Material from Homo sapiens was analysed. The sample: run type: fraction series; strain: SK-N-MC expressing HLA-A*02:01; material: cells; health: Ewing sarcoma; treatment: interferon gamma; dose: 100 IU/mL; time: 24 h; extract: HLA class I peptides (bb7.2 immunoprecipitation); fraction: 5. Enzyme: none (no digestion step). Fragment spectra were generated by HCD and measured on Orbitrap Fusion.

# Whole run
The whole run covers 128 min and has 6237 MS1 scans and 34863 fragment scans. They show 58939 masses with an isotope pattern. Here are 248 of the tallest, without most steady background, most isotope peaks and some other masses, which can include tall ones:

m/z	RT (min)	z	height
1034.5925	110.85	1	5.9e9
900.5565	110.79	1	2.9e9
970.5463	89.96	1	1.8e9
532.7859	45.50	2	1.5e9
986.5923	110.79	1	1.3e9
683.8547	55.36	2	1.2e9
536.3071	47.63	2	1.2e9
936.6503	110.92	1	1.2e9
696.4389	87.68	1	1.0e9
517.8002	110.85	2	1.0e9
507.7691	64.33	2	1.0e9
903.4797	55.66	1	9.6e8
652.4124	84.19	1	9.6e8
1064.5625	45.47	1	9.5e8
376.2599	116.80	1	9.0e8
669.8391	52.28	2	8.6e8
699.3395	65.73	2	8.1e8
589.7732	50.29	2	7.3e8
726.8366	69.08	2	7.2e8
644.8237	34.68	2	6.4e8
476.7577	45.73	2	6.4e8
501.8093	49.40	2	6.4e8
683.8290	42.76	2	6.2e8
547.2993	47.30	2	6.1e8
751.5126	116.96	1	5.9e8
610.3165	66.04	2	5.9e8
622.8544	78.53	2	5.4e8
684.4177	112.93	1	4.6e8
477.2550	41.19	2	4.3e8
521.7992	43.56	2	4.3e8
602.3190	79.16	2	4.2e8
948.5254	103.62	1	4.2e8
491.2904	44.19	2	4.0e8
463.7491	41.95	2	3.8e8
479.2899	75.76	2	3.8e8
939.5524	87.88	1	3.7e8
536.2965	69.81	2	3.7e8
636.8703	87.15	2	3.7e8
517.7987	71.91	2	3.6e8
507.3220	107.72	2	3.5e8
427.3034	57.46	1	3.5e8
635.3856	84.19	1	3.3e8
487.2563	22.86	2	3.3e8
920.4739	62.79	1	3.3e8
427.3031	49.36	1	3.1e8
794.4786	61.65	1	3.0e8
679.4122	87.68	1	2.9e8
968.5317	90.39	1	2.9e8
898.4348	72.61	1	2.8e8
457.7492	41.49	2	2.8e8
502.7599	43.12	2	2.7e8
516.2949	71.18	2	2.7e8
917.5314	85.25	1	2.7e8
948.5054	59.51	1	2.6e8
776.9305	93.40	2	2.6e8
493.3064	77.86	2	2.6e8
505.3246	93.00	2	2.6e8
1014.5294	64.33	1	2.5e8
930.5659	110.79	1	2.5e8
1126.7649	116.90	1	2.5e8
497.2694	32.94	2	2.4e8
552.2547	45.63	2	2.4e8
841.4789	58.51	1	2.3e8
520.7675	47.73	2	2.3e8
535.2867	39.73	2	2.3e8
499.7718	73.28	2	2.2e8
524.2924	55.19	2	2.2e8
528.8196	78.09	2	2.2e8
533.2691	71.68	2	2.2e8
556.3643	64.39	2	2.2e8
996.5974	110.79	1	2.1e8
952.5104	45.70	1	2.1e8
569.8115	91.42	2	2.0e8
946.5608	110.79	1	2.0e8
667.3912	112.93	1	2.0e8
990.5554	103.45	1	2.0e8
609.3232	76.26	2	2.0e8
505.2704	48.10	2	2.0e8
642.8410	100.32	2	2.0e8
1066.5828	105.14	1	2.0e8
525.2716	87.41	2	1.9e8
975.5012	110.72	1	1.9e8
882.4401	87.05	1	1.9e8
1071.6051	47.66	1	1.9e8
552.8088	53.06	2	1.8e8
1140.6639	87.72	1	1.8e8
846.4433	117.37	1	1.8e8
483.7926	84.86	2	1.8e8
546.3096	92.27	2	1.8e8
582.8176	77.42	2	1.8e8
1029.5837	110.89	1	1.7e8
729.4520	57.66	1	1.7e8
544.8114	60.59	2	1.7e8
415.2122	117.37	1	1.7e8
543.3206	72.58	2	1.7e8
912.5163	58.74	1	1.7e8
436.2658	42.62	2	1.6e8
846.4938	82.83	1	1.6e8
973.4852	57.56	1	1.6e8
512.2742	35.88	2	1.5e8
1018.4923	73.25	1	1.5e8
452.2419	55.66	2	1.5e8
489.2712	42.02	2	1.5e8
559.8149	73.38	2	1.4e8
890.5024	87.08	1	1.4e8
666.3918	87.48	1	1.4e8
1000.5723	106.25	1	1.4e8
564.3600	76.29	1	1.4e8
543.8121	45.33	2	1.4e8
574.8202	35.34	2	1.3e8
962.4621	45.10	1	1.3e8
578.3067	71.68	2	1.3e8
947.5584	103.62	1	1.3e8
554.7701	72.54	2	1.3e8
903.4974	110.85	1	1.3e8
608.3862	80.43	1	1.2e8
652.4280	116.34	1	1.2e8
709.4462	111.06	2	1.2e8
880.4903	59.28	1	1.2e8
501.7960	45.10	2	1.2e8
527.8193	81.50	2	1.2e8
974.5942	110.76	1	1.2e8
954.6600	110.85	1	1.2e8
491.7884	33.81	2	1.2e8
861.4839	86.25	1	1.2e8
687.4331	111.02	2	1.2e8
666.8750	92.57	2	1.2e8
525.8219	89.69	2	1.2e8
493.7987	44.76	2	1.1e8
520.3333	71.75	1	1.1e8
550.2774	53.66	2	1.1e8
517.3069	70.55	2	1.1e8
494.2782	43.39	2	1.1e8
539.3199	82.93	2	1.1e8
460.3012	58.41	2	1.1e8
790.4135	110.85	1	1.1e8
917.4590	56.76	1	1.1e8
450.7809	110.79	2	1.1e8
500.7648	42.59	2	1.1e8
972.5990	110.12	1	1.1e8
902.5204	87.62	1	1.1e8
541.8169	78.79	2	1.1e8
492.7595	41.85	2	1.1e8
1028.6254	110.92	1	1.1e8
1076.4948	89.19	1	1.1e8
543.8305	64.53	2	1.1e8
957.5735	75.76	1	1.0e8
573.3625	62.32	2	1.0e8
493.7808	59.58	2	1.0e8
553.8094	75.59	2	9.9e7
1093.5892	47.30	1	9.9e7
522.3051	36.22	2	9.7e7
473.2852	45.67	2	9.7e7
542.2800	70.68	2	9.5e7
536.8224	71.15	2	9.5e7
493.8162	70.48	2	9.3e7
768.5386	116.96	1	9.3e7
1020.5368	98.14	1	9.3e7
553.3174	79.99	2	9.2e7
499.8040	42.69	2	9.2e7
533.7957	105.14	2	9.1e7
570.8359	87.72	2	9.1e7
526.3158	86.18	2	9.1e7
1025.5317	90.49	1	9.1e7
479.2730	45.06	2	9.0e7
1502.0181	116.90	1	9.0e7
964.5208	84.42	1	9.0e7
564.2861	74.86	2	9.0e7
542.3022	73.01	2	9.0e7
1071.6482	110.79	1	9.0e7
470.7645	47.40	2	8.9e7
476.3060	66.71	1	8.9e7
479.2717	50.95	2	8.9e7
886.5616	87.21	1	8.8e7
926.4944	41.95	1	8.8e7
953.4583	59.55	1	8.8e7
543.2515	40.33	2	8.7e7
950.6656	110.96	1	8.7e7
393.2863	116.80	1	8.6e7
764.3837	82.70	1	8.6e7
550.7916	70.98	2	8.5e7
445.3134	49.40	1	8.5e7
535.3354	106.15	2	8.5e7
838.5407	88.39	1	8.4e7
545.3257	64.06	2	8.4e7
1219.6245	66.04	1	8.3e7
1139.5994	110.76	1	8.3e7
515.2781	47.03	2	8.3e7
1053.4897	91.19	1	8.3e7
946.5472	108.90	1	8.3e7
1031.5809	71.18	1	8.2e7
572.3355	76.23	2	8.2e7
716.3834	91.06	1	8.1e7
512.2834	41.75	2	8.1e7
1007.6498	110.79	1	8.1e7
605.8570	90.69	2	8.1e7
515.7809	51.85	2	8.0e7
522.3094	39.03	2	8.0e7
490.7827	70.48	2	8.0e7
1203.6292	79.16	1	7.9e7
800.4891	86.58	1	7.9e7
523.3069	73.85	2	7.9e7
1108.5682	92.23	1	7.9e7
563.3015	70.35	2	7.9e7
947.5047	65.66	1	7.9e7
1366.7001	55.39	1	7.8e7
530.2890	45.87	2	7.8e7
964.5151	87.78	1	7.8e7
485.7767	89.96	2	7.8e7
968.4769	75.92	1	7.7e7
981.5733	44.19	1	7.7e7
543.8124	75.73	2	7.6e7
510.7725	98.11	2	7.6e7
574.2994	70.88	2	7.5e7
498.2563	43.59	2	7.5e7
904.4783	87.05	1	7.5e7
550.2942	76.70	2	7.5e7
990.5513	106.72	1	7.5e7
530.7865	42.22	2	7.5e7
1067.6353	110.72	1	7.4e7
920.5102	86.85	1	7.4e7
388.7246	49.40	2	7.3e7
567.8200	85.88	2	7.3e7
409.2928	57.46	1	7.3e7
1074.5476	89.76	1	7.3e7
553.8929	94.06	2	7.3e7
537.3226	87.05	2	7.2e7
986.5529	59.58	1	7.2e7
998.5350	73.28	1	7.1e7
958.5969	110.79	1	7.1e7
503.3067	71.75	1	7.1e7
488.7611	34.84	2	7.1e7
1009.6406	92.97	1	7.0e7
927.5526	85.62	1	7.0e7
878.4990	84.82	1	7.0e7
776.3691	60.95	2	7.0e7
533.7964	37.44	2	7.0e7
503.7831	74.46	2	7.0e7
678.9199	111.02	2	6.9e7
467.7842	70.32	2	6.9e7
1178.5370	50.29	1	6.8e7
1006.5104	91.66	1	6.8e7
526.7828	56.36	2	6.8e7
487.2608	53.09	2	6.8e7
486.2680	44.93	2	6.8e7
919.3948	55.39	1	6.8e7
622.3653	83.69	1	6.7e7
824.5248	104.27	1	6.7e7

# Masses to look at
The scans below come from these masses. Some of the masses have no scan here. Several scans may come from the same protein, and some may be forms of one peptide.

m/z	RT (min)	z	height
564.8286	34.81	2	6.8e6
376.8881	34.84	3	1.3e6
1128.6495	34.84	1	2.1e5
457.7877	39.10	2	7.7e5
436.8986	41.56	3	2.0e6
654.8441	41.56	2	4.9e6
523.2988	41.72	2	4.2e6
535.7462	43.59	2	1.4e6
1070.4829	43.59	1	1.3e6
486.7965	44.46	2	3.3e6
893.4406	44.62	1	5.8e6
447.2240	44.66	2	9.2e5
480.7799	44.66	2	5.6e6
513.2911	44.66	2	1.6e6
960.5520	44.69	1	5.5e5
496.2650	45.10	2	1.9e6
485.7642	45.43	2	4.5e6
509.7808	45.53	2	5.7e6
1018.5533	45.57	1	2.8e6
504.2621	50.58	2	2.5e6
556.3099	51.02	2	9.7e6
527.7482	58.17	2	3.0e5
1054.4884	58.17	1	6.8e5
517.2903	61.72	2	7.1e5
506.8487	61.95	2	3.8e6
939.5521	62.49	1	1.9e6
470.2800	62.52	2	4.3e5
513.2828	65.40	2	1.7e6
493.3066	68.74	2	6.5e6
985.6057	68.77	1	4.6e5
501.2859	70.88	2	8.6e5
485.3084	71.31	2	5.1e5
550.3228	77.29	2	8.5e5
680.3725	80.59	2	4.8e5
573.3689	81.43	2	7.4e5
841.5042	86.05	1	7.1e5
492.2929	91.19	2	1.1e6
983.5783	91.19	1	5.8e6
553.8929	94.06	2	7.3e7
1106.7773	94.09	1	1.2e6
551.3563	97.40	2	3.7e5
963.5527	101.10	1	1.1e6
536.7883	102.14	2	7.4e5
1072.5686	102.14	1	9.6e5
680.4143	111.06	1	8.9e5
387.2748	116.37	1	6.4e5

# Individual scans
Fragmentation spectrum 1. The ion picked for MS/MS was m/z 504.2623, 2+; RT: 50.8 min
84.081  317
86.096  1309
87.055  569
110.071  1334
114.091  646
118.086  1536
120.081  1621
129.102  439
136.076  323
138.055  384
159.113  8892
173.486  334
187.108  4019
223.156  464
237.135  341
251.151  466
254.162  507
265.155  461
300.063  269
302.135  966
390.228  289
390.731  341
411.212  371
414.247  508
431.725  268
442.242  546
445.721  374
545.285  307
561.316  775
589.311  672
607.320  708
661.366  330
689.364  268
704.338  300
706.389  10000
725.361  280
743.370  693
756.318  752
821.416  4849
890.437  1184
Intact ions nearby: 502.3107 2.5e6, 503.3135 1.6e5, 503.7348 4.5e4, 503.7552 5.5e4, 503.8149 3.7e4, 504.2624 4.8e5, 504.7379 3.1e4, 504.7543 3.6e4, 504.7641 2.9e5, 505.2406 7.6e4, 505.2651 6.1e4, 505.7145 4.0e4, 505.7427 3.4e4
Annotation:
706.389 → y6
159.113 → a2
821.416 → y7
187.108 → b2
120.081 → imm(F)
118.086 → y1
890.437 → b8
302.135 → b3
743.370 → b7
589.311 → internal PRSTF
442.242 → internal PRST
254.162 → internal PR
265.155 → y2
445.721 → b8++
411.212 → y7++
725.361 → b7-H2O
689.364 → y6-NH3
Possible identities: {"SVDPRSTFV": 0.98}
From: F-box only protein 22 (FBXO22, Q8NEZ5)

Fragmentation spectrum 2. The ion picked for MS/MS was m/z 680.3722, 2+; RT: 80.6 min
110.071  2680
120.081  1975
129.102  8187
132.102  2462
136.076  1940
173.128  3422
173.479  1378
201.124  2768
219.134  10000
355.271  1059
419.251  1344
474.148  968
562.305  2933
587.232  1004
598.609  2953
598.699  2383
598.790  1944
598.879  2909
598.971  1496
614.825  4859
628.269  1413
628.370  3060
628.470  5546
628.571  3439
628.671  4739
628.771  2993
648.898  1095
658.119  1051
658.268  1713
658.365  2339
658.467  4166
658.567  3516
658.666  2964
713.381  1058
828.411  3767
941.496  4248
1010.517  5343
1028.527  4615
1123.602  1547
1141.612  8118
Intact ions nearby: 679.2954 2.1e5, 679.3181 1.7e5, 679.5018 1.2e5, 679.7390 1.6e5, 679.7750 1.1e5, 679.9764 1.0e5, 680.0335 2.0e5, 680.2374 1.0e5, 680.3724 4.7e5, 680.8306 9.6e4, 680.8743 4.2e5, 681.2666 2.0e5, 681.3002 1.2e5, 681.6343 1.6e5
Annotation:
219.134 → y2
1141.612 → b10
1010.517 → b9-H2O
614.825 → b11++
1028.527 → b9
941.496 → b8
828.411 → b7
562.305 → b10-H2O++
201.124 → y2-H2O
132.102 → y1
1123.602 → b10-H2O
419.251 → y4
355.271 → b3
713.381 → b6
474.148 → internal DDQD
Possible identities: {"KLIDDQDISISL": 0.99}
From: Spatacsin (SPG11, Q96JI7)

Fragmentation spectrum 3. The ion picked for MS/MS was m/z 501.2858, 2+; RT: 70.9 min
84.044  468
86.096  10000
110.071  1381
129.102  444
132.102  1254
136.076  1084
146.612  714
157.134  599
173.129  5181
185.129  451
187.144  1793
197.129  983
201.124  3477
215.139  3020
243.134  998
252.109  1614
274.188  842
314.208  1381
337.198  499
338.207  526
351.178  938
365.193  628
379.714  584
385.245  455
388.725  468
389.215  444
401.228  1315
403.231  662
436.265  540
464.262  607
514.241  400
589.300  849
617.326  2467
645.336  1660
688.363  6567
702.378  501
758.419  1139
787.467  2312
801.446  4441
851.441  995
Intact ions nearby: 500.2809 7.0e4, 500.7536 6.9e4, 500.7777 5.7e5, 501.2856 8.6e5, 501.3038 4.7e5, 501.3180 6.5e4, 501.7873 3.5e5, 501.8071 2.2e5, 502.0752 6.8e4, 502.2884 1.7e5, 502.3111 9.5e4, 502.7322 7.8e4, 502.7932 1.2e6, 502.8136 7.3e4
Annotation:
86.096 → imm(L/I)
688.363 → y6
173.129 → a2
801.446 → y7
201.124 → b2
617.326 → y5
314.208 → b3
401.228 → y7++
157.134 → internal IA-CO
84.044 → imm(E-H2O)
385.245 → b4
185.129 → internal IA
389.215 → y3
Possible identities: {"LSIAVEVDR": 0.75}
From: SUMO-interacting motif-containing protein 1 (SIMC1, Q8NDZ2), if the peptide is right

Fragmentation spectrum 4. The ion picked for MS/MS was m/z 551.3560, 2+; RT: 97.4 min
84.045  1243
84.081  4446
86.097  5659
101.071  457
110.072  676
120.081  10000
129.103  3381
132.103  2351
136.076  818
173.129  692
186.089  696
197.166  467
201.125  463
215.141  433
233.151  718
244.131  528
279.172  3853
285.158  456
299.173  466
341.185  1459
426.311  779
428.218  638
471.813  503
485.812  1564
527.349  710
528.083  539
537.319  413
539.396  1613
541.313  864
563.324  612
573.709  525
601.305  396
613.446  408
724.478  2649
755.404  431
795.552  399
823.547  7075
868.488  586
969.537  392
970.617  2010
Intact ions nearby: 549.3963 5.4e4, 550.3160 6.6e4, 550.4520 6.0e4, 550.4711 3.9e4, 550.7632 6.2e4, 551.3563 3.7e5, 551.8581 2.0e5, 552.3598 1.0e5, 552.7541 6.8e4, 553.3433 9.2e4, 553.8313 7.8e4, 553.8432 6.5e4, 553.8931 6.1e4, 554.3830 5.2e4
Annotation:
120.081 → imm(F)
823.547 → b8
86.097 → imm(L/I)
84.081 → imm(K-NH3)
279.172 → y2
724.478 → b7
132.103 → y1
970.617 → b9
539.396 → b5
485.812 → b9++
84.045 → imm(Q-NH3)
426.311 → b4
186.089 → internal GQ
563.324 → y5
299.173 → internal LGQ
101.071 → imm(Q)
285.158 → internal GQV
795.552 → a8
Possible identities: {"KLALLGQVFL": 0.99}
From: ER degradation-enhancing alpha-mannosidase-like protein 2 (EDEM2, Q9BV94)

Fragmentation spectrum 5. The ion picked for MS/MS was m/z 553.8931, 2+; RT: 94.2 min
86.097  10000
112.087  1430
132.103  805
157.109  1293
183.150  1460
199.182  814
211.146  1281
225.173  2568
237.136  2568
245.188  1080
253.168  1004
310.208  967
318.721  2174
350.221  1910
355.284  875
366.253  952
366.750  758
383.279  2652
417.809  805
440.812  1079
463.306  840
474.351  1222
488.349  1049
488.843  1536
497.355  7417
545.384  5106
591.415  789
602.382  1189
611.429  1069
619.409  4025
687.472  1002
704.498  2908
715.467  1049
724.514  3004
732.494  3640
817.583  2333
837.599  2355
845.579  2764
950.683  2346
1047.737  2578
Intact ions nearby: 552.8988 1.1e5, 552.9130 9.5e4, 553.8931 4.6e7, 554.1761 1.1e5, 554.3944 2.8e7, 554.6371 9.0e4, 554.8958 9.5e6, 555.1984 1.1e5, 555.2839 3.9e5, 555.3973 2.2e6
Annotation:
86.097 → imm(L/I)
545.384 → precursor-NH3++
619.409 → b5-NH3
732.494 → b6-NH3
724.514 → y6
845.579 → b7-NH3
383.279 → b3
837.599 → y7
950.683 → y8
318.721 → b5++
183.150 → internal LP-CO
112.087 → imm(R-NH3)
211.146 → internal LP
245.188 → y2
488.349 → b8++
253.168 → b2-NH3
310.208 → b5-NH3++
366.253 → b3-NH3
355.284 → a3
463.306 → b4-NH3
132.103 → y1
366.750 → b6-NH3++
Possible identities: {"RLLPRLLLL": 0.99}
From: Translocon-associated protein subunit alpha (SSR1, P43307)

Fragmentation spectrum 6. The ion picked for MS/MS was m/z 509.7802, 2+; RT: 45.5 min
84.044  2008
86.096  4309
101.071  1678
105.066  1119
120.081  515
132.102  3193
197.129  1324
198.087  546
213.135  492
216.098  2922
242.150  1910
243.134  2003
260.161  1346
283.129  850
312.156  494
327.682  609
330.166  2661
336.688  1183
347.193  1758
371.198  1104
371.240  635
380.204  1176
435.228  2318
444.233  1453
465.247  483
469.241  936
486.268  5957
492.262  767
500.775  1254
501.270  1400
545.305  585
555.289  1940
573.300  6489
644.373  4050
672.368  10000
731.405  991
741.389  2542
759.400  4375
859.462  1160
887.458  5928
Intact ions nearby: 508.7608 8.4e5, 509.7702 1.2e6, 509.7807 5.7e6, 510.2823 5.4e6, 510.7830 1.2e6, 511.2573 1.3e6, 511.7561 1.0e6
Annotation:
672.368 → b6
573.300 → b5
486.268 → b4
887.458 → b8
759.400 → b7
86.096 → imm(L/I)
644.373 → a6
132.102 → y1
216.098 → internal SQ
330.166 → y3-NH3
741.389 → b7-H2O
435.228 → b8-H2O++
84.044 → imm(Q-NH3)
243.134 → y2-NH3
555.289 → b5-H2O
242.150 → y2-H2O
347.193 → y3
101.071 → imm(Q)
444.233 → b8++
501.270 → precursor-NH3++
260.161 → y2
500.775 → precursor-H2O++
336.688 → b6++
380.204 → b7++
859.462 → a8
371.198 → b7-H2O++
731.405 → a7
469.241 → b4-NH3
371.240 → b3
327.682 → b6-H2O++
545.305 → a5
198.087 → internal SQ-H2O
Possible identities: {"RTLDSVSQI": 0.99}
From: Kinesin-like protein KIF20B (KIF20B, Q96Q89)

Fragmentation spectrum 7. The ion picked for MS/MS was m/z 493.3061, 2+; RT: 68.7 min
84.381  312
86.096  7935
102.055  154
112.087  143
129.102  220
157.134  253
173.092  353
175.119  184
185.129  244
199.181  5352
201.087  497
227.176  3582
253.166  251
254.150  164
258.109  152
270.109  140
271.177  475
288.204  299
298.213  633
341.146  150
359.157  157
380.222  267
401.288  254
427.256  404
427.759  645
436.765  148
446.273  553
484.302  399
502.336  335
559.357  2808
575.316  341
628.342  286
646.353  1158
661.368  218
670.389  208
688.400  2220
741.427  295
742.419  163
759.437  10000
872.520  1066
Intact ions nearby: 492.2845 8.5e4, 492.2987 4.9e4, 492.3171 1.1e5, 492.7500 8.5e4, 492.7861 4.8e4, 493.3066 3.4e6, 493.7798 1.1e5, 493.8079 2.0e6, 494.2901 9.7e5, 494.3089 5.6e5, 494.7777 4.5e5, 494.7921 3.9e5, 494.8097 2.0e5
Annotation:
759.437 → y7
86.096 → imm(L/I)
199.181 → a2
227.176 → b2
559.357 → y5
688.400 → y6
872.520 → y8
427.759 → b8++
298.213 → b3
201.087 → internal AE
271.177 → y2-NH3
427.256 → b4
484.302 → precursor-H2O++
173.092 → internal AE-CO
502.336 → y4
288.204 → y2
741.427 → y7-H2O
380.222 → y7++
401.288 → y3
157.134 → internal LA-CO
185.129 → internal LA
670.389 → y6-H2O
359.157 → internal AEGT
102.055 → imm(E)
258.109 → internal AEG
436.765 → y8++
112.087 → imm(R-NH3)
Possible identities: {"LLAEGTLRL": 0.99}
From: AP-5 complex subunit sigma-1 (AP5S1, Q9NUS5)

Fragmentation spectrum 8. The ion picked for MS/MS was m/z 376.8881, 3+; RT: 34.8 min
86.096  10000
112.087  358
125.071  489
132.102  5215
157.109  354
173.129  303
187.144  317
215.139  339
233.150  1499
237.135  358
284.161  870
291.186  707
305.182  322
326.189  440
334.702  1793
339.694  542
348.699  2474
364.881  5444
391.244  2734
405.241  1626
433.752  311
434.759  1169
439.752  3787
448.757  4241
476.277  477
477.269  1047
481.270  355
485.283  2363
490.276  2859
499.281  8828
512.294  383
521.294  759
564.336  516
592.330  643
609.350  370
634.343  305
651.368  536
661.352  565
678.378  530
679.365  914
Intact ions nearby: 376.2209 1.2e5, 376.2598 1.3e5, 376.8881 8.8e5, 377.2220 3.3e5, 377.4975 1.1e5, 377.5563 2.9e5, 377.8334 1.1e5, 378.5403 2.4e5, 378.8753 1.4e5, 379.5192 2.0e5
Annotation:
86.096 → imm(L/I)
499.281 → b10++
132.102 → y1
448.757 → b9++
439.752 → b9-H2O++
490.276 → b10-H2O++
348.699 → b7++
405.241 → b8++
233.150 → y2
679.365 → b7-NH3
521.294 → b5-NH3
592.330 → b6-NH3
339.694 → b7-H2O++
678.378 → b7-H2O
237.135 → b2-NH3
112.087 → imm(R-NH3)
215.139 → y2-H2O
305.182 → b6++
Possible identities: {"RPRAGASISTL": 0.99}
From: Dynactin subunit 4 (DCTN4, Q9UJW0)

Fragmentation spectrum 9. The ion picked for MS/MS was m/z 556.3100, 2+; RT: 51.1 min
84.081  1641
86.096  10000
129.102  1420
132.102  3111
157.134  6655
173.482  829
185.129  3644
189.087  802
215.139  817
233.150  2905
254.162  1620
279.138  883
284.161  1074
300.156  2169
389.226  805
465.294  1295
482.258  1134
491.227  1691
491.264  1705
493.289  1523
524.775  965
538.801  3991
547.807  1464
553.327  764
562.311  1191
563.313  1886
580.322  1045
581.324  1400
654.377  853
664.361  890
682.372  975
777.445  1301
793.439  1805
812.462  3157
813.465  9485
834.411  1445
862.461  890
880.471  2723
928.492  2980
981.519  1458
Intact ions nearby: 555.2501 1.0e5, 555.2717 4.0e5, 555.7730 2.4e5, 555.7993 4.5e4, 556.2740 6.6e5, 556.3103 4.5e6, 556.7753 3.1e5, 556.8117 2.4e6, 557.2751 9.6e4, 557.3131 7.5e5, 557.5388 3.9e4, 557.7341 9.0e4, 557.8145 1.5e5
Annotation:
86.096 → imm(L/I)
157.134 → a2
185.129 → b2
812.462 → y8
132.102 → y1
233.150 → y2
300.156 → b3
493.289 → internal PRAPA
580.322 → internal PRAPAS
215.139 → y2-H2O
Possible identities: {"ALDPRAPASTL": 0.90}
From: F-box/WD repeat-containing protein 11 (FBXW11, Q9UKB1)

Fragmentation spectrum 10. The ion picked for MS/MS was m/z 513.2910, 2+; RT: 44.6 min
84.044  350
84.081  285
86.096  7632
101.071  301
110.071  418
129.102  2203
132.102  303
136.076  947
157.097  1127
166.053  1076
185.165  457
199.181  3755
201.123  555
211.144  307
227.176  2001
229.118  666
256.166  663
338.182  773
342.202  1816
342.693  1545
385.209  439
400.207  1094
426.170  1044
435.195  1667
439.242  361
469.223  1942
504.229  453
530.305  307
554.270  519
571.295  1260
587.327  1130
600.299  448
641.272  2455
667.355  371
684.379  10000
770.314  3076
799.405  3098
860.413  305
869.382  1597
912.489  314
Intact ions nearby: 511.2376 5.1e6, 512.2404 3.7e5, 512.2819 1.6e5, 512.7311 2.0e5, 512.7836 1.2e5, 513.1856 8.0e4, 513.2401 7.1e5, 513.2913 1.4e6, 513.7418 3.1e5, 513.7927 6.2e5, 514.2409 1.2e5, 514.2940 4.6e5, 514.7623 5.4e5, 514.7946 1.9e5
Annotation:
684.379 → y6
86.096 → imm(L/I)
199.181 → a2
799.405 → y7
227.176 → b2
342.202 → b3
342.693 → y6++
587.327 → y5
400.207 → y7++
229.118 → y2-NH3
667.355 → y6-NH3
439.242 → internal PGQR
84.044 → imm(Q-NH3)
912.489 → y8
530.305 → y4
132.102 → y1
101.071 → imm(Q)
Possible identities: {"LLDPGQRNI": 0.99}
From: Zinc finger protein 490 (ZNF490, Q9ULM2)

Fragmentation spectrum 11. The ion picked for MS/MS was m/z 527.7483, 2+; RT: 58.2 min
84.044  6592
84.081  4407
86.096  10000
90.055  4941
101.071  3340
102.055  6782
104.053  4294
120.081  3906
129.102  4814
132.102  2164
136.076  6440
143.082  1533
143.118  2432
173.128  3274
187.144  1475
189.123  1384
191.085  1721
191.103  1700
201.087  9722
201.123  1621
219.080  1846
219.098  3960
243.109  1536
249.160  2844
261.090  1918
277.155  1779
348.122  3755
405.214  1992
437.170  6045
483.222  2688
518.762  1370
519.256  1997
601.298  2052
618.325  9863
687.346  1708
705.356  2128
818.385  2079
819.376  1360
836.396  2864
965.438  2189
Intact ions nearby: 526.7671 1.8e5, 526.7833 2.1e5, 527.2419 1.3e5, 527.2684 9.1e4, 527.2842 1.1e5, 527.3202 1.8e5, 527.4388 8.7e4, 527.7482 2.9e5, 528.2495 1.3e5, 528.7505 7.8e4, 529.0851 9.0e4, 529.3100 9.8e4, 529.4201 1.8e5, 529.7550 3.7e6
Annotation:
86.096 → imm(L/I)
618.325 → b5
201.087 → y2-H2O
102.055 → imm(E)
84.044 → imm(E-H2O)
136.076 → imm(Y)
437.170 → y4
90.055 → y1
104.053 → imm(M)
219.098 → y2
348.122 → internal SME
101.071 → imm(Q)
836.396 → b7
249.160 → a2
965.438 → b8
705.356 → b6
818.385 → b7-H2O
601.298 → b5-NH3
519.256 → b4
405.214 → b3
261.090 → internal ME
219.080 → internal SM
277.155 → b2
191.085 → internal SM-CO
687.346 → b6-H2O
243.109 → internal QN
819.376 → b7-NH3
Possible identities: {"YLQNVSMEA": 0.99}
From: Zinc finger protein Helios (IKZF2, Q9UKS7)

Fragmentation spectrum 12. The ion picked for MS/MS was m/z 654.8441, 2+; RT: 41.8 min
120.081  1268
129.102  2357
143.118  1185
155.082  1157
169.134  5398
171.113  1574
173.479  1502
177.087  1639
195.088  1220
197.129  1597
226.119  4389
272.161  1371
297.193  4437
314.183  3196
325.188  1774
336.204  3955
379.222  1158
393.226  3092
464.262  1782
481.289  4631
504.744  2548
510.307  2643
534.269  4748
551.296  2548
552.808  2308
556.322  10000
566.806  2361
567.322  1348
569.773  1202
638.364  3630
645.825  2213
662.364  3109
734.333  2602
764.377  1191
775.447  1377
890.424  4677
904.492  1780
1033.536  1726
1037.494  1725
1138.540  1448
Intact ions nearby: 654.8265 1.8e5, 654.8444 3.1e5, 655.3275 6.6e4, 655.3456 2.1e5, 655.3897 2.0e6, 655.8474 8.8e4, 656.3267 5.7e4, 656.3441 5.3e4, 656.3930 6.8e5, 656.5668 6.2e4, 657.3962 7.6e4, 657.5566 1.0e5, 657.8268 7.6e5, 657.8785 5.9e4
Annotation:
534.269 → b4
662.364 → b5
566.806 → b9++
904.492 → b7
1033.536 → b8
177.087 → y2
775.447 → b6
120.081 → imm(F)
379.222 → b6-H2O++
Possible identities: {"RTFEKIEEVSA": 0.99}
From: DNA ligase 1 (LIG1, P18858)

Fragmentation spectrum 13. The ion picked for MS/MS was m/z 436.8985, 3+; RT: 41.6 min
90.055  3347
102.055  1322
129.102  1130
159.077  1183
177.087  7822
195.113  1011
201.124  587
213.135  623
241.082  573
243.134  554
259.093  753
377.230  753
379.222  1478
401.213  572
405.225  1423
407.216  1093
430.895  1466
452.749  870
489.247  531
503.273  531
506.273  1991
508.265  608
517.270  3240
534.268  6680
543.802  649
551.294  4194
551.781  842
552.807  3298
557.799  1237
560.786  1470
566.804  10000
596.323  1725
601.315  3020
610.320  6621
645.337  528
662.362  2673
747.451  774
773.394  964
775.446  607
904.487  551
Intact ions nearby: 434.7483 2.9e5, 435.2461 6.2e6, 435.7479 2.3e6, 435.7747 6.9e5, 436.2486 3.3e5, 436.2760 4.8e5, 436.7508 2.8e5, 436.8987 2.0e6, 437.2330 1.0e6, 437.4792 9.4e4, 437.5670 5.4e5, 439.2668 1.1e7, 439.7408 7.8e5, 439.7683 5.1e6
The same neutral mass as scan 12, in a different charge state and at about the same time. Recurring here: that scan's b4, b5, b6, b7, b9++ and y2.
Annotation:
566.804 → b9++
177.087 → y2
534.268 → b4
610.320 → b10++
90.055 → y1
517.270 → b8++
601.315 → b10-H2O++
662.362 → b5
506.273 → a4
379.222 → b6-H2O++
430.895 → precursor-H2O+++
405.225 → b3
102.055 → imm(E)
557.799 → b9-H2O++
159.077 → y2-H2O
452.749 → b7++
747.451 → a6
259.093 → internal EE
377.230 → a3
508.265 → b8-H2O++
775.446 → b6
241.082 → internal EE-H2O
243.134 → internal IE
904.487 → b7
645.337 → b5-NH3
Possible identities: {"RTFEKIEEVSA": 0.99}
From: DNA ligase 1 (LIG1, P18858)

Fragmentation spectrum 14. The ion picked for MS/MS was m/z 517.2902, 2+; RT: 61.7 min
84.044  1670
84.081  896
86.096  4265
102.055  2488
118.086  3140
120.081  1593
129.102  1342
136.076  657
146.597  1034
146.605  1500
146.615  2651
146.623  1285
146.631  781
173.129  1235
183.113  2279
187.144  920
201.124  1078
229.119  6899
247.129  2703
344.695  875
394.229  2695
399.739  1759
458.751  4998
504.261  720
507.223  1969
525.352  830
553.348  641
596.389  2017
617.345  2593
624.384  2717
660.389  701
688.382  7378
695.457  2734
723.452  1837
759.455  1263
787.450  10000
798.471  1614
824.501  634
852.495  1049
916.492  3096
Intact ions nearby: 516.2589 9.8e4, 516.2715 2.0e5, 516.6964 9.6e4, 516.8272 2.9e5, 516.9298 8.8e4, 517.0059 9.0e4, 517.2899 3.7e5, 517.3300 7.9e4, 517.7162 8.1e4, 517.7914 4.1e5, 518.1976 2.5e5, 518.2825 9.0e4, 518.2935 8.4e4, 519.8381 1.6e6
Annotation:
787.450 → b7
688.382 → b6
229.119 → y2-H2O
458.751 → b8++
86.096 → imm(L/I)
118.086 → y1
916.492 → b8
624.384 → b6-CH4SO
247.129 → y2
394.229 → b7++
617.345 → b5
102.055 → imm(E)
183.113 → internal LS-H2O
723.452 → b7-CH4SO
84.044 → imm(E-H2O)
759.455 → a7
173.129 → internal LS-CO
201.124 → internal LS
852.495 → b8-CH4SO
344.695 → b6++
504.261 → b4
660.389 → a6
553.348 → b5-CH4SO
Possible identities: {"RM[Oxidation]LSIAVEV": 0.98}
From: SUMO-interacting motif-containing protein 1 (SIMC1, Q8NDZ2)

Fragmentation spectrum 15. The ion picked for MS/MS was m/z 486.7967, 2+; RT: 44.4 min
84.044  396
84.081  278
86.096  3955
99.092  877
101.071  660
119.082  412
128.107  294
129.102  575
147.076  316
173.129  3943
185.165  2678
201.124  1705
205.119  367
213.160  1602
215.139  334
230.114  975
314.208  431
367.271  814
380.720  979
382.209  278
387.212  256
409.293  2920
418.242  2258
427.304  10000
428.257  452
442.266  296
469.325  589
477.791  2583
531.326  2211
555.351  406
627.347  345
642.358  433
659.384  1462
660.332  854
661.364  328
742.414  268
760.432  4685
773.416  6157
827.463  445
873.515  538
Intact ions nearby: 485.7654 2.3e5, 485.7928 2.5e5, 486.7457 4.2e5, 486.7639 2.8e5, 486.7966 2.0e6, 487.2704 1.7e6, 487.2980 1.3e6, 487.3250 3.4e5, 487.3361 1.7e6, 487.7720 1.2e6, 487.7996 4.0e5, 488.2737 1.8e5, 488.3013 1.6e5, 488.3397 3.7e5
Annotation:
760.432 → y7
86.096 → imm(L/I)
185.165 → a2
477.791 → precursor-H2O++
418.242 → y4
531.326 → y5
213.160 → b2
659.384 → y6
380.720 → y7++
230.114 → internal TQ
101.071 → imm(Q)
873.515 → y8
428.257 → b8++
642.358 → y6-NH3
314.208 → b3
555.351 → b5
84.044 → imm(Q-NH3)
205.119 → y2
215.139 → internal LT
442.266 → b4
Possible identities: {"VLTQIGRSV": 0.99}
From: Voltage-gated monoatomic cation channel TMEM109 (TMEM109, Q9BVC6)

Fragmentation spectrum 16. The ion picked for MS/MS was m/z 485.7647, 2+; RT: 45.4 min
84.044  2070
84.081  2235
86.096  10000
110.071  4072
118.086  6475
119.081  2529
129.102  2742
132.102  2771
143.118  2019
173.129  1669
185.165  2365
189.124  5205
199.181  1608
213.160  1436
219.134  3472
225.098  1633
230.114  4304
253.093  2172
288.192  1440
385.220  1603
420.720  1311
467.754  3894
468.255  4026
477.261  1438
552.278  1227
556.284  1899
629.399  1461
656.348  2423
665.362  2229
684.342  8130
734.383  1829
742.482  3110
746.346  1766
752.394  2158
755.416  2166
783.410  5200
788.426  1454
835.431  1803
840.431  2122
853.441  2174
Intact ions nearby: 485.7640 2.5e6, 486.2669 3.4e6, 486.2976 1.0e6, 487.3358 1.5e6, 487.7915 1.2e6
Annotation:
86.096 → imm(L/I)
118.086 → y1
110.071 → imm(H)
219.134 → y2
185.165 → a2
665.362 → b6
853.441 → b8
752.394 → b7
734.383 → b7-H2O
835.431 → b8-H2O
213.160 → b2
552.278 → b5
Possible identities: {"VLDHSLSTV": 0.99}
From: Phosphatidylinositol-3,5-bisphosphate 3-phosphatase MTMR4 (MTMR4, Q9NYA4)
Likely interfering peptide: RLDNGQVGL, charge 2, m/z 486.27; its peaks: y1 132.102, y2 189.124, y3 288.192, b3 385.220, b5 556.284, b6 684.342, b7 783.410, b8 840.431

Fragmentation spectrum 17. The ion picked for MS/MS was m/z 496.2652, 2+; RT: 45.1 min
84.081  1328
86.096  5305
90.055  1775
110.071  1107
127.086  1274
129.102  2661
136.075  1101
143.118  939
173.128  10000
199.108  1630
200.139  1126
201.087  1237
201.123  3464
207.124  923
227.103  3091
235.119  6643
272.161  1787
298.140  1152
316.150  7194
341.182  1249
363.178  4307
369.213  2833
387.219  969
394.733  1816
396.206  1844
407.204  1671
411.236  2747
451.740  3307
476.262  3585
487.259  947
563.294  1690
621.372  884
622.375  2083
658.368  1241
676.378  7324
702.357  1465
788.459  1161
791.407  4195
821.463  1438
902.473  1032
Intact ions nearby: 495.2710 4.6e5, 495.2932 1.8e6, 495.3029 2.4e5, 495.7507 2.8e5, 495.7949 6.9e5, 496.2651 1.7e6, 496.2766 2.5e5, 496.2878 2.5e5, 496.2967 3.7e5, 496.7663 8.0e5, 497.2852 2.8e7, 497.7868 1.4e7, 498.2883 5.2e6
Annotation:
173.128 → a2
676.378 → b6
316.150 → y3
235.119 → internal PH
86.096 → imm(L/I)
363.178 → internal PHQ
791.407 → y7
476.262 → internal LPHQ
201.123 → b2
451.740 → b8++
227.103 → internal PE
396.206 → y7++
90.055 → y1
563.294 → b5
199.108 → internal PE-CO
702.357 → internal PHQLPE
658.368 → b6-H2O
201.087 → y2-H2O
298.140 → y3-H2O
110.071 → imm(H)
902.473 → b8
387.219 → b7++
487.259 → precursor-H2O++
207.124 → internal PH-CO
Possible identities: {"SLPHQLPEA": 0.99}
From: Ubiquitin carboxyl-terminal hydrolase 36 (USP36, Q9P275)

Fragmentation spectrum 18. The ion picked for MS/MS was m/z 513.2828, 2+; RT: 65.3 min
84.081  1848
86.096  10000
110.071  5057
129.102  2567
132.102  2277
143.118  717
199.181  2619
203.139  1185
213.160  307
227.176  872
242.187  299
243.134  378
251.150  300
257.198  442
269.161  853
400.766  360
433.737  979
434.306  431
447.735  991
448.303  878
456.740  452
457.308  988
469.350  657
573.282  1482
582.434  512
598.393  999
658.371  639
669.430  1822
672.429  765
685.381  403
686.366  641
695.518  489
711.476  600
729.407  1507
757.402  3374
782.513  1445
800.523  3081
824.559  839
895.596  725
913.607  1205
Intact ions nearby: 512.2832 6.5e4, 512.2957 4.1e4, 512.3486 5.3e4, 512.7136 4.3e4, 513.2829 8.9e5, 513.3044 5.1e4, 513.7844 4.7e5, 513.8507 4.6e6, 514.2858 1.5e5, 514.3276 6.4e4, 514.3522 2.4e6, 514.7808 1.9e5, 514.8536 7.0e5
Annotation:
86.096 → imm(L/I)
110.071 → imm(H)
757.402 → b7
132.102 → y1
729.407 → a7
573.282 → b5
447.735 → b8++
269.161 → y2
143.118 → a2
686.366 → b6
658.371 → a6
251.150 → y2-H2O
Possible identities: {"GIMRDIAHL": 0.98}
From: Tetratricopeptide repeat protein 14 (TTC14, Q96N46)
Likely interfering peptide: ILKKVLEAL, charge 2, m/z 513.85; its peaks: y2 203.139, b2 227.176, b5 582.434, y6 672.429, b6 695.518, y7 800.523, b7 824.559, b8 895.596, y8 913.607

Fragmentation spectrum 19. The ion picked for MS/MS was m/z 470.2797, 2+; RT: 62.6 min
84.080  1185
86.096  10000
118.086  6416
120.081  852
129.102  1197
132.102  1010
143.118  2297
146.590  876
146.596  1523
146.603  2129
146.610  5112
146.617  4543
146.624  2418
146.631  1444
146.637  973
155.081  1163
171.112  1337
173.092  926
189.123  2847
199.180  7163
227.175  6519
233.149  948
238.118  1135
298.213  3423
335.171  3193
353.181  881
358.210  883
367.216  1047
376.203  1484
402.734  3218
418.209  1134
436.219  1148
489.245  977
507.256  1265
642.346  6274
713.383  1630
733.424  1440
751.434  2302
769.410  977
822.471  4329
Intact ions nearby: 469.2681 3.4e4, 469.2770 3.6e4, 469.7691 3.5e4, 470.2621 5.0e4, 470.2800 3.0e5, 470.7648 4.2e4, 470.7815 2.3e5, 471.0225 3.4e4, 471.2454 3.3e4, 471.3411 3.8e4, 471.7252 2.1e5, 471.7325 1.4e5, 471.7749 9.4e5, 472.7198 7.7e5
Annotation:
86.096 → imm(L/I)
199.180 → a2
227.175 → b2
118.086 → y1
642.346 → y7
822.471 → b9
298.213 → b3
189.123 → y2
751.434 → b8
713.383 → y8
733.424 → b8-H2O
171.112 → y2-H2O
155.081 → internal PG
173.092 → internal TA
353.181 → internal PGPT
Possible identities: {"LIAPGPTTAV": 0.90}
From: Protein wntless homolog (WLS, Q5T9L3)

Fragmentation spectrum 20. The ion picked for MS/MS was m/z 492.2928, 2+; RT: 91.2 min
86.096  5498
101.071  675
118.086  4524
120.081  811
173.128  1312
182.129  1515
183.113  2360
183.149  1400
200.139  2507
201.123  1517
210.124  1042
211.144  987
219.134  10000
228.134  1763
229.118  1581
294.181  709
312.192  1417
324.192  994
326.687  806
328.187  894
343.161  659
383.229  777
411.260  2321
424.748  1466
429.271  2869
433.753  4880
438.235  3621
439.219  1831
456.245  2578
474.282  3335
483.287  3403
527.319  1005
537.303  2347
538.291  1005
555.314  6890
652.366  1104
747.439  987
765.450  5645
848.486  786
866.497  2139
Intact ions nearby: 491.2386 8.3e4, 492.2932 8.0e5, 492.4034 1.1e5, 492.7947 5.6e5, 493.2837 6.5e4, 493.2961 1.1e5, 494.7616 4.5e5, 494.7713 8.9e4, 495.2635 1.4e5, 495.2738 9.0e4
Annotation:
219.134 → y2
555.314 → b5
765.450 → b7
86.096 → imm(L/I)
118.086 → y1
438.235 → b4-H2O
483.287 → precursor-H2O++
429.271 → y4
456.245 → b4
200.139 → a2
537.303 → b5-H2O
411.260 → y4-H2O
866.497 → b8
439.219 → b4-NH3
228.134 → b2
229.118 → internal LD
201.123 → y2-H2O
312.192 → internal PLT
183.149 → internal PL-CO
652.366 → b6
210.124 → b2-H2O
527.319 → a5
538.291 → b5-NH3
324.192 → b3-NH3
211.144 → internal PL
747.439 → b7-H2O
328.187 → internal VLD
848.486 → b8-H2O
294.181 → internal PLT-H2O
101.071 → a1
Possible identities: {"QVLDVPLTV": 0.99}
From: tRNA-dihydrouridine(47) synthase [NAD(P)(+)]-like (DUS3L, Q96G46)

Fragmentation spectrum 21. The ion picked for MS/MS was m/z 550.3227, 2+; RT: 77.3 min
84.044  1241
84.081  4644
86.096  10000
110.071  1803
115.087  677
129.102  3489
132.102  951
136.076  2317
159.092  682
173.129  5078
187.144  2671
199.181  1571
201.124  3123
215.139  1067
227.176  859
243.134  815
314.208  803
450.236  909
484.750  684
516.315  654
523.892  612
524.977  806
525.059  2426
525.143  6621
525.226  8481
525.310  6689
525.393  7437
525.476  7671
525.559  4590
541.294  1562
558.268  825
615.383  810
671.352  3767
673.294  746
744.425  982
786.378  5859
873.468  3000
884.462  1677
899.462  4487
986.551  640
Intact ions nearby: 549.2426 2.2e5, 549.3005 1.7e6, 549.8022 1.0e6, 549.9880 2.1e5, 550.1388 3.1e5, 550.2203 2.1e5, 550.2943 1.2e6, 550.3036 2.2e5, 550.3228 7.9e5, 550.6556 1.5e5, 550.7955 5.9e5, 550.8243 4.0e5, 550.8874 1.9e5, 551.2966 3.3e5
Annotation:
86.096 → imm(L/I)
873.468 → y7
199.181 → a2
84.044 → imm(E-H2O)
744.425 → y6
132.102 → y1
227.176 → b2
243.134 → y2-H2O
615.383 → y5
516.315 → y4
986.551 → y8
Possible identities: {"ILEEVVREL": 0.99}
From: Ena/VASP-like protein (EVL, Q9UI08)
Likely interfering peptide: SLIDGYYRL, charge 2, m/z 550.29; its peaks: b2 201.124, b3 314.208, y5 671.352, y6 786.378, y7 899.462

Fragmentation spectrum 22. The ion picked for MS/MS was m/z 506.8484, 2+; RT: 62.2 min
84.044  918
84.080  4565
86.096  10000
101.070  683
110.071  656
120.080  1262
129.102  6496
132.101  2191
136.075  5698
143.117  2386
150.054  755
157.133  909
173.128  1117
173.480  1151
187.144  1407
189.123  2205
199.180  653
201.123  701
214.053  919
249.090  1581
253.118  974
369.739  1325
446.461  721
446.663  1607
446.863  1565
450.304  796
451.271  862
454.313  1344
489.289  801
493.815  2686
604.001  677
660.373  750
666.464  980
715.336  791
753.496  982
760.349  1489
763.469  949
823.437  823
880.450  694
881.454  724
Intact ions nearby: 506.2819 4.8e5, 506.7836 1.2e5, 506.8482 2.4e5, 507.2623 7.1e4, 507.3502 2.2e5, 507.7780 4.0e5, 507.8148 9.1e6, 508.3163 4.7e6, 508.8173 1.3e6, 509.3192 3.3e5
Annotation:
86.096 → imm(L/I)
84.080 → imm(K-NH3)
132.101 → y1
753.496 → b7
666.464 → b6
157.133 → a2
450.304 → y8++
Possible identities: {"LARVILSKI": 0.40, "ALIRVISKL": 0.15, "IVARLLSKI": 0.05}

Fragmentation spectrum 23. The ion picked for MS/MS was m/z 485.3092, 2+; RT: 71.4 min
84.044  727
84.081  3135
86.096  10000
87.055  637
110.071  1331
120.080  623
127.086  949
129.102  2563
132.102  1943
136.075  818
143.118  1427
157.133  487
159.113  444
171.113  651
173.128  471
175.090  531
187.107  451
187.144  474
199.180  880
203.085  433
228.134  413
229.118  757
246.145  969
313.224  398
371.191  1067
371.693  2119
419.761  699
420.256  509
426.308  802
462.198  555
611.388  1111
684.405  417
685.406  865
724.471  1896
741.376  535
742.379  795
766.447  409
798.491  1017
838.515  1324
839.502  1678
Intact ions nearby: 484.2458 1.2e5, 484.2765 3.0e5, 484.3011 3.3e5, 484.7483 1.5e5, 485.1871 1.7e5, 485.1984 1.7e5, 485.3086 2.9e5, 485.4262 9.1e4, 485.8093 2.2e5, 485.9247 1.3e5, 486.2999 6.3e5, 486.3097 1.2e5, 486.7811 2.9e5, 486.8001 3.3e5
Annotation:
86.096 → imm(L/I)
84.081 → imm(K-NH3)
132.102 → y1
724.471 → b7
143.118 → internal LG-CO
838.515 → b8
611.388 → b6
246.145 → y2
426.308 → b4
229.118 → y2-NH3
84.044 → imm(Q-NH3)
419.761 → b8++
171.113 → internal LG
87.055 → imm(N)
228.134 → y2-H2O
313.224 → b3
Possible identities: {"KLALGQINI": 0.98}
From: GTP-binding protein 4 (GTPBP4, Q9BZE4)

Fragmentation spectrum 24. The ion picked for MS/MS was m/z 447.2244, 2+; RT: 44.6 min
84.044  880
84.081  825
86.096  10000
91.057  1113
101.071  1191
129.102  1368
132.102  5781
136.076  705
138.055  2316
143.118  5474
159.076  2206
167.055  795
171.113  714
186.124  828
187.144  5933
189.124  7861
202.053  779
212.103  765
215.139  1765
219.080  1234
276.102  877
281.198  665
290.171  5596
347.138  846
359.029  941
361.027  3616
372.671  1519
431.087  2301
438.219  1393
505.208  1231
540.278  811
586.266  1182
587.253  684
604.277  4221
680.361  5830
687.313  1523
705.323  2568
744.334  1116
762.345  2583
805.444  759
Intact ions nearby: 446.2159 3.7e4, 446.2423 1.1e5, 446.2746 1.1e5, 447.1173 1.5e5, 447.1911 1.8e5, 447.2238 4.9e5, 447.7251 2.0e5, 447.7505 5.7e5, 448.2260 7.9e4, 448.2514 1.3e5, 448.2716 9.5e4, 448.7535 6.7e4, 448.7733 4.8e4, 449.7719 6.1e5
Annotation:
86.096 → imm(L/I)
189.124 → y2
132.102 → y1
290.171 → y3
604.277 → b6
762.345 → b8
705.323 → b7
159.076 → internal TG
687.313 → b7-H2O
438.219 → precursor-H2O++
219.080 → b2
505.208 → b5
101.071 → imm(Q)
586.266 → b6-H2O
744.334 → b8-H2O
84.044 → imm(Q-NH3)
276.102 → internal M[Oxidation]Q
347.138 → b3
540.278 → b6-CH4SO
171.113 → y2-H2O
587.253 → b6-NH3
Possible identities: {"AM[Oxidation]QTGVTGI": 0.99}
From: tRNA-dihydrouridine(47) synthase [NAD(P)(+)]-like (DUS3L, Q96G46)

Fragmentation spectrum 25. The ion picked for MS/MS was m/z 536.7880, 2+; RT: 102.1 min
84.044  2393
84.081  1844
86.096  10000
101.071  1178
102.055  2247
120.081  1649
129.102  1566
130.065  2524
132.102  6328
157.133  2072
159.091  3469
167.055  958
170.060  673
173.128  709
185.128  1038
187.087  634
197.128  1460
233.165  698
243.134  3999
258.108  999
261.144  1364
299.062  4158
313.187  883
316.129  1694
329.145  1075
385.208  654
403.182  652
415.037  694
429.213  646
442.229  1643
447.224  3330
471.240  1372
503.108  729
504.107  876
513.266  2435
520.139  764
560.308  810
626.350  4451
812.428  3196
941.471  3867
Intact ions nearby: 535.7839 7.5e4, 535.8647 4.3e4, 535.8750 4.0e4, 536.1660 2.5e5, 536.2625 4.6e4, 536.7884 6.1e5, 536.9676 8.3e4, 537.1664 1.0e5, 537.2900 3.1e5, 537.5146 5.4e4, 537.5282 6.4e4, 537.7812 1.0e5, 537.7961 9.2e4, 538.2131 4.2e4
Annotation:
86.096 → imm(L/I)
132.102 → y1
626.350 → b6
243.134 → y2-H2O
941.471 → b8
159.091 → imm(W)
447.224 → y3
812.428 → b7
513.266 → b5
84.044 → imm(E-H2O)
102.055 → imm(E)
157.133 → a2
316.129 → internal WE
442.229 → b4
261.144 → y2
101.071 → imm(Q)
329.145 → internal QEA
185.128 → b2
258.108 → internal QE
313.187 → b3
560.308 → y4
429.213 → y3-H2O
Possible identities: {"ALQEALWEL": 0.99}
From: Leucine-rich repeat-containing protein 3 (LRRC3, Q9BY71)

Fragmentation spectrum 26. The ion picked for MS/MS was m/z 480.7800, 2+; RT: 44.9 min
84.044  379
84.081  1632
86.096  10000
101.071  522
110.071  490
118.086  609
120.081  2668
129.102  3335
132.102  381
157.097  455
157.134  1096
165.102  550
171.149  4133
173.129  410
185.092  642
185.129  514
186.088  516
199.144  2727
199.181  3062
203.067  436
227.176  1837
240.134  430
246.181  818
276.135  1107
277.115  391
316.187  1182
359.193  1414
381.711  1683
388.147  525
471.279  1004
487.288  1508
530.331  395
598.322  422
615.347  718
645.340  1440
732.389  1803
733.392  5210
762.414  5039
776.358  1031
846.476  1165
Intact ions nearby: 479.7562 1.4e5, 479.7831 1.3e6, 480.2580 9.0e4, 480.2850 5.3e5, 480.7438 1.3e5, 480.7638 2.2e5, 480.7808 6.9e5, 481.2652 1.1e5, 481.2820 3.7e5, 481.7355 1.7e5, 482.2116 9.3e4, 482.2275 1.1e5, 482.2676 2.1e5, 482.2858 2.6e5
Annotation:
762.414 → y7
171.149 → a2
199.144 → b2
120.081 → imm(F)
381.711 → y7++
84.081 → imm(K-NH3)
487.288 → y5
359.193 → y4
615.347 → y6
118.086 → y1
101.071 → imm(Q)
157.097 → y2-H2O
598.322 → y6-NH3
84.044 → imm(Q-NH3)
Possible identities: {"VVFQKPSGV": 0.99}
From: Ribosomal RNA-processing protein 7 homolog A (RRP7A, Q9Y3A4)

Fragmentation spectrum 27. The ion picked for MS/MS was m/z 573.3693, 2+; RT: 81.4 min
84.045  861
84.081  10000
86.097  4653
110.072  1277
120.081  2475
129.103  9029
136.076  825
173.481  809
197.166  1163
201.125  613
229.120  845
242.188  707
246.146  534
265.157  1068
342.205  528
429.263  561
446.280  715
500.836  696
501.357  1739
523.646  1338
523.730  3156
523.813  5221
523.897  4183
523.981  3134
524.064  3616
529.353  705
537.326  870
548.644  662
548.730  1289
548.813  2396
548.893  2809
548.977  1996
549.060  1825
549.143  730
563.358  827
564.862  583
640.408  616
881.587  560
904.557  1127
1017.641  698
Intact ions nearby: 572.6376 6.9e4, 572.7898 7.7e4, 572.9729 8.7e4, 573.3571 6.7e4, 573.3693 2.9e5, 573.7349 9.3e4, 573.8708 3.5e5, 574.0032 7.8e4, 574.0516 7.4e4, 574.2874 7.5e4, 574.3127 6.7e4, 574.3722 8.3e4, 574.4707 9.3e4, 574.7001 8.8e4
Annotation:
84.081 → imm(K-NH3)
86.097 → imm(L/I)
120.081 → imm(F)
904.557 → y8
265.157 → y2
563.358 → y5
242.188 → b2
1017.641 → y9
564.862 → precursor-NH3++
881.587 → b8
Possible identities: {"KIDIIKGLFV": 0.90}
From: DNA ligase 1 (LIG1, P18858)

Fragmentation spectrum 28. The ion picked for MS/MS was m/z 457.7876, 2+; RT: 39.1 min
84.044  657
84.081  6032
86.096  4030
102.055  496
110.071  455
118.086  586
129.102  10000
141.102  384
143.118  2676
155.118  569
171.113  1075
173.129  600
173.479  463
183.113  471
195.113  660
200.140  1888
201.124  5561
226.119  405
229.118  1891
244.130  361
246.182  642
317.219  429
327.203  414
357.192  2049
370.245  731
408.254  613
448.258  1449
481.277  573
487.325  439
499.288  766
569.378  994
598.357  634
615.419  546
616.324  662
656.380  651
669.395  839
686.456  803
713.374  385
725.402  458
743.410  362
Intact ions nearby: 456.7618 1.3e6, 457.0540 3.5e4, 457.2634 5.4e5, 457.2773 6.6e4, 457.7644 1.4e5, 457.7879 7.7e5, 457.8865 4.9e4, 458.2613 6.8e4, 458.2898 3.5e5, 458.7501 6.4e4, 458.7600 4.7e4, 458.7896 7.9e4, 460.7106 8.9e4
Annotation:
84.081 → imm(K-NH3)
201.124 → a2
86.096 → imm(L/I)
229.118 → b2
669.395 → b7
686.456 → y7
499.288 → b5
370.245 → internal AKAV
246.182 → y2
598.357 → b6
118.086 → y1
481.277 → b5-H2O
615.419 → y6
487.325 → y5
317.219 → y3
Possible identities: {"DLAKAVAKV": 0.99}
From: G2/mitotic-specific cyclin-B1 (CCNB1, P14635)

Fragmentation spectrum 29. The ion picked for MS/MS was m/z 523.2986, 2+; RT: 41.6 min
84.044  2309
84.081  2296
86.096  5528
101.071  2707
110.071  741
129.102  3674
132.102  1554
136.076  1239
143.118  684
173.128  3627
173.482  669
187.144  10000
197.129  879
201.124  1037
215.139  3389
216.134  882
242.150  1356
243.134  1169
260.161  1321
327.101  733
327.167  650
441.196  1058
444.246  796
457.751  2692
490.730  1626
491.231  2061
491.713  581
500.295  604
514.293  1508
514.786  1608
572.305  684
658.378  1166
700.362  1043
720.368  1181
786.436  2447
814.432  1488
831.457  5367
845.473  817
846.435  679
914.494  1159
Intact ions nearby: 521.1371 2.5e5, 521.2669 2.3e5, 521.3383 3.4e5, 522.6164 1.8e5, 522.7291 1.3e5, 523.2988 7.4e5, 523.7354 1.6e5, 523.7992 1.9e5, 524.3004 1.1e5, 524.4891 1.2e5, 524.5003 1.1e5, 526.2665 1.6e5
Annotation:
187.144 → a2
86.096 → imm(L/I)
831.457 → y7
173.128 → internal LS-CO
215.139 → b2
101.071 → imm(Q)
457.751 → b8++
786.436 → b7
84.044 → imm(E-H2O)
84.081 → imm(K-NH3)
514.786 → precursor-NH3++
132.102 → y1
514.293 → precursor-H2O++
814.432 → y7-NH3
242.150 → y2-H2O
260.161 → y2
243.134 → y2-NH3
658.378 → b6
914.494 → b8
201.124 → internal LS
216.134 → internal SK
197.129 → b2-H2O
444.246 → internal SKEV
Possible identities: {"TLSKEVQQI": 0.99}
From: Kinesin-like protein KIF20B (KIF20B, Q96Q89)

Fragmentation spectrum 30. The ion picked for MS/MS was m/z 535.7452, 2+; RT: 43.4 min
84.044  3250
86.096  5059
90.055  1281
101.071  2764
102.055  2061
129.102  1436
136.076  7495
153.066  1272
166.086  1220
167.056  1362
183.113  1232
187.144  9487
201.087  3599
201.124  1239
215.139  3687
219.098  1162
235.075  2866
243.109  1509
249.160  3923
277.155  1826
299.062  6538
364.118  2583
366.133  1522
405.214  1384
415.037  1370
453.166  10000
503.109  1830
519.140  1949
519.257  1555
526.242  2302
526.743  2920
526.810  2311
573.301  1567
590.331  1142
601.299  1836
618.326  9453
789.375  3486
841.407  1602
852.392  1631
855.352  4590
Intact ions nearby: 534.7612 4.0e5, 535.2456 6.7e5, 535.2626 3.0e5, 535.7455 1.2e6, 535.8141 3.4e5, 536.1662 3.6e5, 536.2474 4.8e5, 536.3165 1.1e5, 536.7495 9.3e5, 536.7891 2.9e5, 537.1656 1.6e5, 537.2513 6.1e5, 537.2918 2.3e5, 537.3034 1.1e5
Compared with scan 11, the neutral mass is about 15.99 Da heavier. Shared peaks include that scan's b2, b3, b4, b5, y1 and y2. Shifted by that mass: scan 11's b7 to 852.392, y4 to 453.166.
Annotation:
453.166 → y4
618.326 → b5
136.076 → imm(Y)
86.096 → imm(L/I)
249.160 → a2
201.087 → y2-H2O
84.044 → imm(E-H2O)
526.743 → precursor-H2O++
235.075 → internal SM[Oxidation]
101.071 → imm(Q)
364.118 → internal SM[Oxidation]E
102.055 → imm(E)
601.299 → b5-NH3
277.155 → b2
852.392 → b7
519.257 → b4
366.133 → y3
243.109 → internal QN
405.214 → b3
90.055 → y1
219.098 → y2
590.331 → a5
Possible identities: {"YLQNVSM[Oxidation]EA": 0.99}
From: Zinc finger protein Helios (IKZF2, Q9UKS7)

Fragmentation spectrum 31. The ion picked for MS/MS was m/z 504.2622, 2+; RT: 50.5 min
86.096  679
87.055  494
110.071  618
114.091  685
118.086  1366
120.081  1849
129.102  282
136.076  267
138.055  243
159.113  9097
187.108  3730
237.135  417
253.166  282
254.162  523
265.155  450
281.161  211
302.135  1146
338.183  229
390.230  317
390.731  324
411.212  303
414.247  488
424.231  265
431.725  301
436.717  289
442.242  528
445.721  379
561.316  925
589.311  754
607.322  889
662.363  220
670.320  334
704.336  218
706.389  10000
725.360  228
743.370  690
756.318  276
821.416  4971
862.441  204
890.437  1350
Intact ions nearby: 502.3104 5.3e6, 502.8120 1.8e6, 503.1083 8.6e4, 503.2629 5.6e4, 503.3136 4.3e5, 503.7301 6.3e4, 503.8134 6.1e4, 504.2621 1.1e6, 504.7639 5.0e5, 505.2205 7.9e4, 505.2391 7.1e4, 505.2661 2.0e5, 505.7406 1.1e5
The same precursor as scan 1 and at about the same time. The peaks in common include scan 1's b7, b8, b8++, y1, y2, y6, y7 and y7++.
Annotation:
706.389 → y6
159.113 → a2
821.416 → y7
187.108 → b2
120.081 → imm(F)
118.086 → y1
890.437 → b8
302.135 → b3
589.311 → internal PRSTF
743.370 → b7
442.242 → internal PRST
254.162 → internal PR
265.155 → y2
445.721 → b8++
411.212 → y7++
436.717 → b8-H2O++
725.360 → b7-H2O
862.441 → a8
Possible identities: {"SVDPRSTFV": 0.98}
From: F-box only protein 22 (FBXO22, Q8NEZ5)

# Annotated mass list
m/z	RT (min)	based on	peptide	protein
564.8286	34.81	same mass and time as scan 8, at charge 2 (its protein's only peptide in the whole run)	RPRAGASISTL	DCTN4 (rests on one peptide)
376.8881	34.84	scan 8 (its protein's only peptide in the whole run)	RPRAGASISTL	DCTN4 (rests on one peptide)
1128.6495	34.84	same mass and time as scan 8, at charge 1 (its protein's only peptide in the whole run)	RPRAGASISTL	DCTN4 (rests on one peptide)
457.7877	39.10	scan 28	DLAKAVAKV	CCNB1
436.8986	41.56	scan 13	RTFEKIEEVSA	LIG1
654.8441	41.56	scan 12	RTFEKIEEVSA	LIG1
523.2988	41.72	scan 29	TLSKEVQQI	KIF20B
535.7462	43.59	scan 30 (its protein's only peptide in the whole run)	YLQNVSM[Oxidation]EA	IKZF2 (rests on one peptide)
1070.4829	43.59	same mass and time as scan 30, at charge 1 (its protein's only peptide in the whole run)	YLQNVSM[Oxidation]EA	IKZF2 (rests on one peptide)
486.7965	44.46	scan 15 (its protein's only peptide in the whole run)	VLTQIGRSV	TMEM109 (rests on one peptide)
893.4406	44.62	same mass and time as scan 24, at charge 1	AM[Oxidation]QTGVTGI	DUS3L
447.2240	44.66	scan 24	AM[Oxidation]QTGVTGI	DUS3L
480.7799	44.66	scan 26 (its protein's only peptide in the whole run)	VVFQKPSGV	RRP7A (rests on one peptide)
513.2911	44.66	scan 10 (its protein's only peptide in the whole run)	LLDPGQRNI	ZNF490 (rests on one peptide)
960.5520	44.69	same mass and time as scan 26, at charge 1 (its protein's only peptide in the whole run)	VVFQKPSGV	RRP7A (rests on one peptide)
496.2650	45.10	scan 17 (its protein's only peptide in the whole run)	SLPHQLPEA	USP36 (rests on one peptide)
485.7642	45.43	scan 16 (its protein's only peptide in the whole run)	VLDHSLSTV	MTMR4 (rests on one peptide)
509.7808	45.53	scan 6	RTLDSVSQI	KIF20B
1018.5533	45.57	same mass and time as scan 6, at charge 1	RTLDSVSQI	KIF20B
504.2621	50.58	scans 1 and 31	SVDPRSTFV	FBXO22
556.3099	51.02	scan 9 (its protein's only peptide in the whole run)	ALDPRAPASTL	FBXW11 (rests on one peptide)
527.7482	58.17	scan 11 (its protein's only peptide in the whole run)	YLQNVSMEA	IKZF2 (rests on one peptide)
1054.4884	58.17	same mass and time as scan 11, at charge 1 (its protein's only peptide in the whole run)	YLQNVSMEA	IKZF2 (rests on one peptide)
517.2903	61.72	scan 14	RM[Oxidation]LSIAVEV	SIMC1
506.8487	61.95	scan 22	LARVILSKI (only a guess)	-
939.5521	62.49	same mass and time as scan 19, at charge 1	LIAPGPTTAV	WLS
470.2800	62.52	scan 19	LIAPGPTTAV	WLS
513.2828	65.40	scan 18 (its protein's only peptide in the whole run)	GIMRDIAHL	TTC14 (rests on one peptide)
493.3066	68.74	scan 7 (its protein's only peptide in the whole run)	LLAEGTLRL	AP5S1 (rests on one peptide)
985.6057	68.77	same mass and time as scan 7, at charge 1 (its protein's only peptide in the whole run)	LLAEGTLRL	AP5S1 (rests on one peptide)
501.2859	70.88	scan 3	LSIAVEVDR (uncertain)	SIMC1, if the peptide is right
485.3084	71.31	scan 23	KLALGQINI	GTPBP4
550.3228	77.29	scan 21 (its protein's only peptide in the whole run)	ILEEVVREL	EVL (rests on one peptide)
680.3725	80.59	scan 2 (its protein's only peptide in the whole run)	KLIDDQDISISL	SPG11 (rests on one peptide)
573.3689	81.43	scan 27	KIDIIKGLFV	LIG1
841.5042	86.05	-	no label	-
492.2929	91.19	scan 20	QVLDVPLTV	DUS3L
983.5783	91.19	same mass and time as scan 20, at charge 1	QVLDVPLTV	DUS3L
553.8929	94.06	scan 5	RLLPRLLLL	SSR1
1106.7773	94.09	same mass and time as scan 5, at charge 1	RLLPRLLLL	SSR1
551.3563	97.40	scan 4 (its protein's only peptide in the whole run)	KLALLGQVFL	EDEM2 (rests on one peptide)
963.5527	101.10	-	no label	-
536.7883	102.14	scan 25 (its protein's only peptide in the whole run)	ALQEALWEL	LRRC3 (rests on one peptide)
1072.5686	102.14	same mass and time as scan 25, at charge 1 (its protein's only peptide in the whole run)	ALQEALWEL	LRRC3 (rests on one peptide)
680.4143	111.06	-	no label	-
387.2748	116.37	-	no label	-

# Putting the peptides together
- Scans 6 and 29: 2 peptides of Kinesin-like protein KIF20B (KIF20B, Q96Q89). These scans cover residues 928-936 and 993-1001 of its 1820 residues.
- Scans 12, 13 and 27: 2 peptides of DNA ligase 1 (LIG1, P18858). These scans cover residues 294-304 and 423-432 of its 919 residues.
- Scans 20 and 24: 2 peptides of tRNA-dihydrouridine(47) synthase [NAD(P)(+)]-like (DUS3L, Q96G46). These scans cover residues 426-434 and 509-517 of its 650 residues.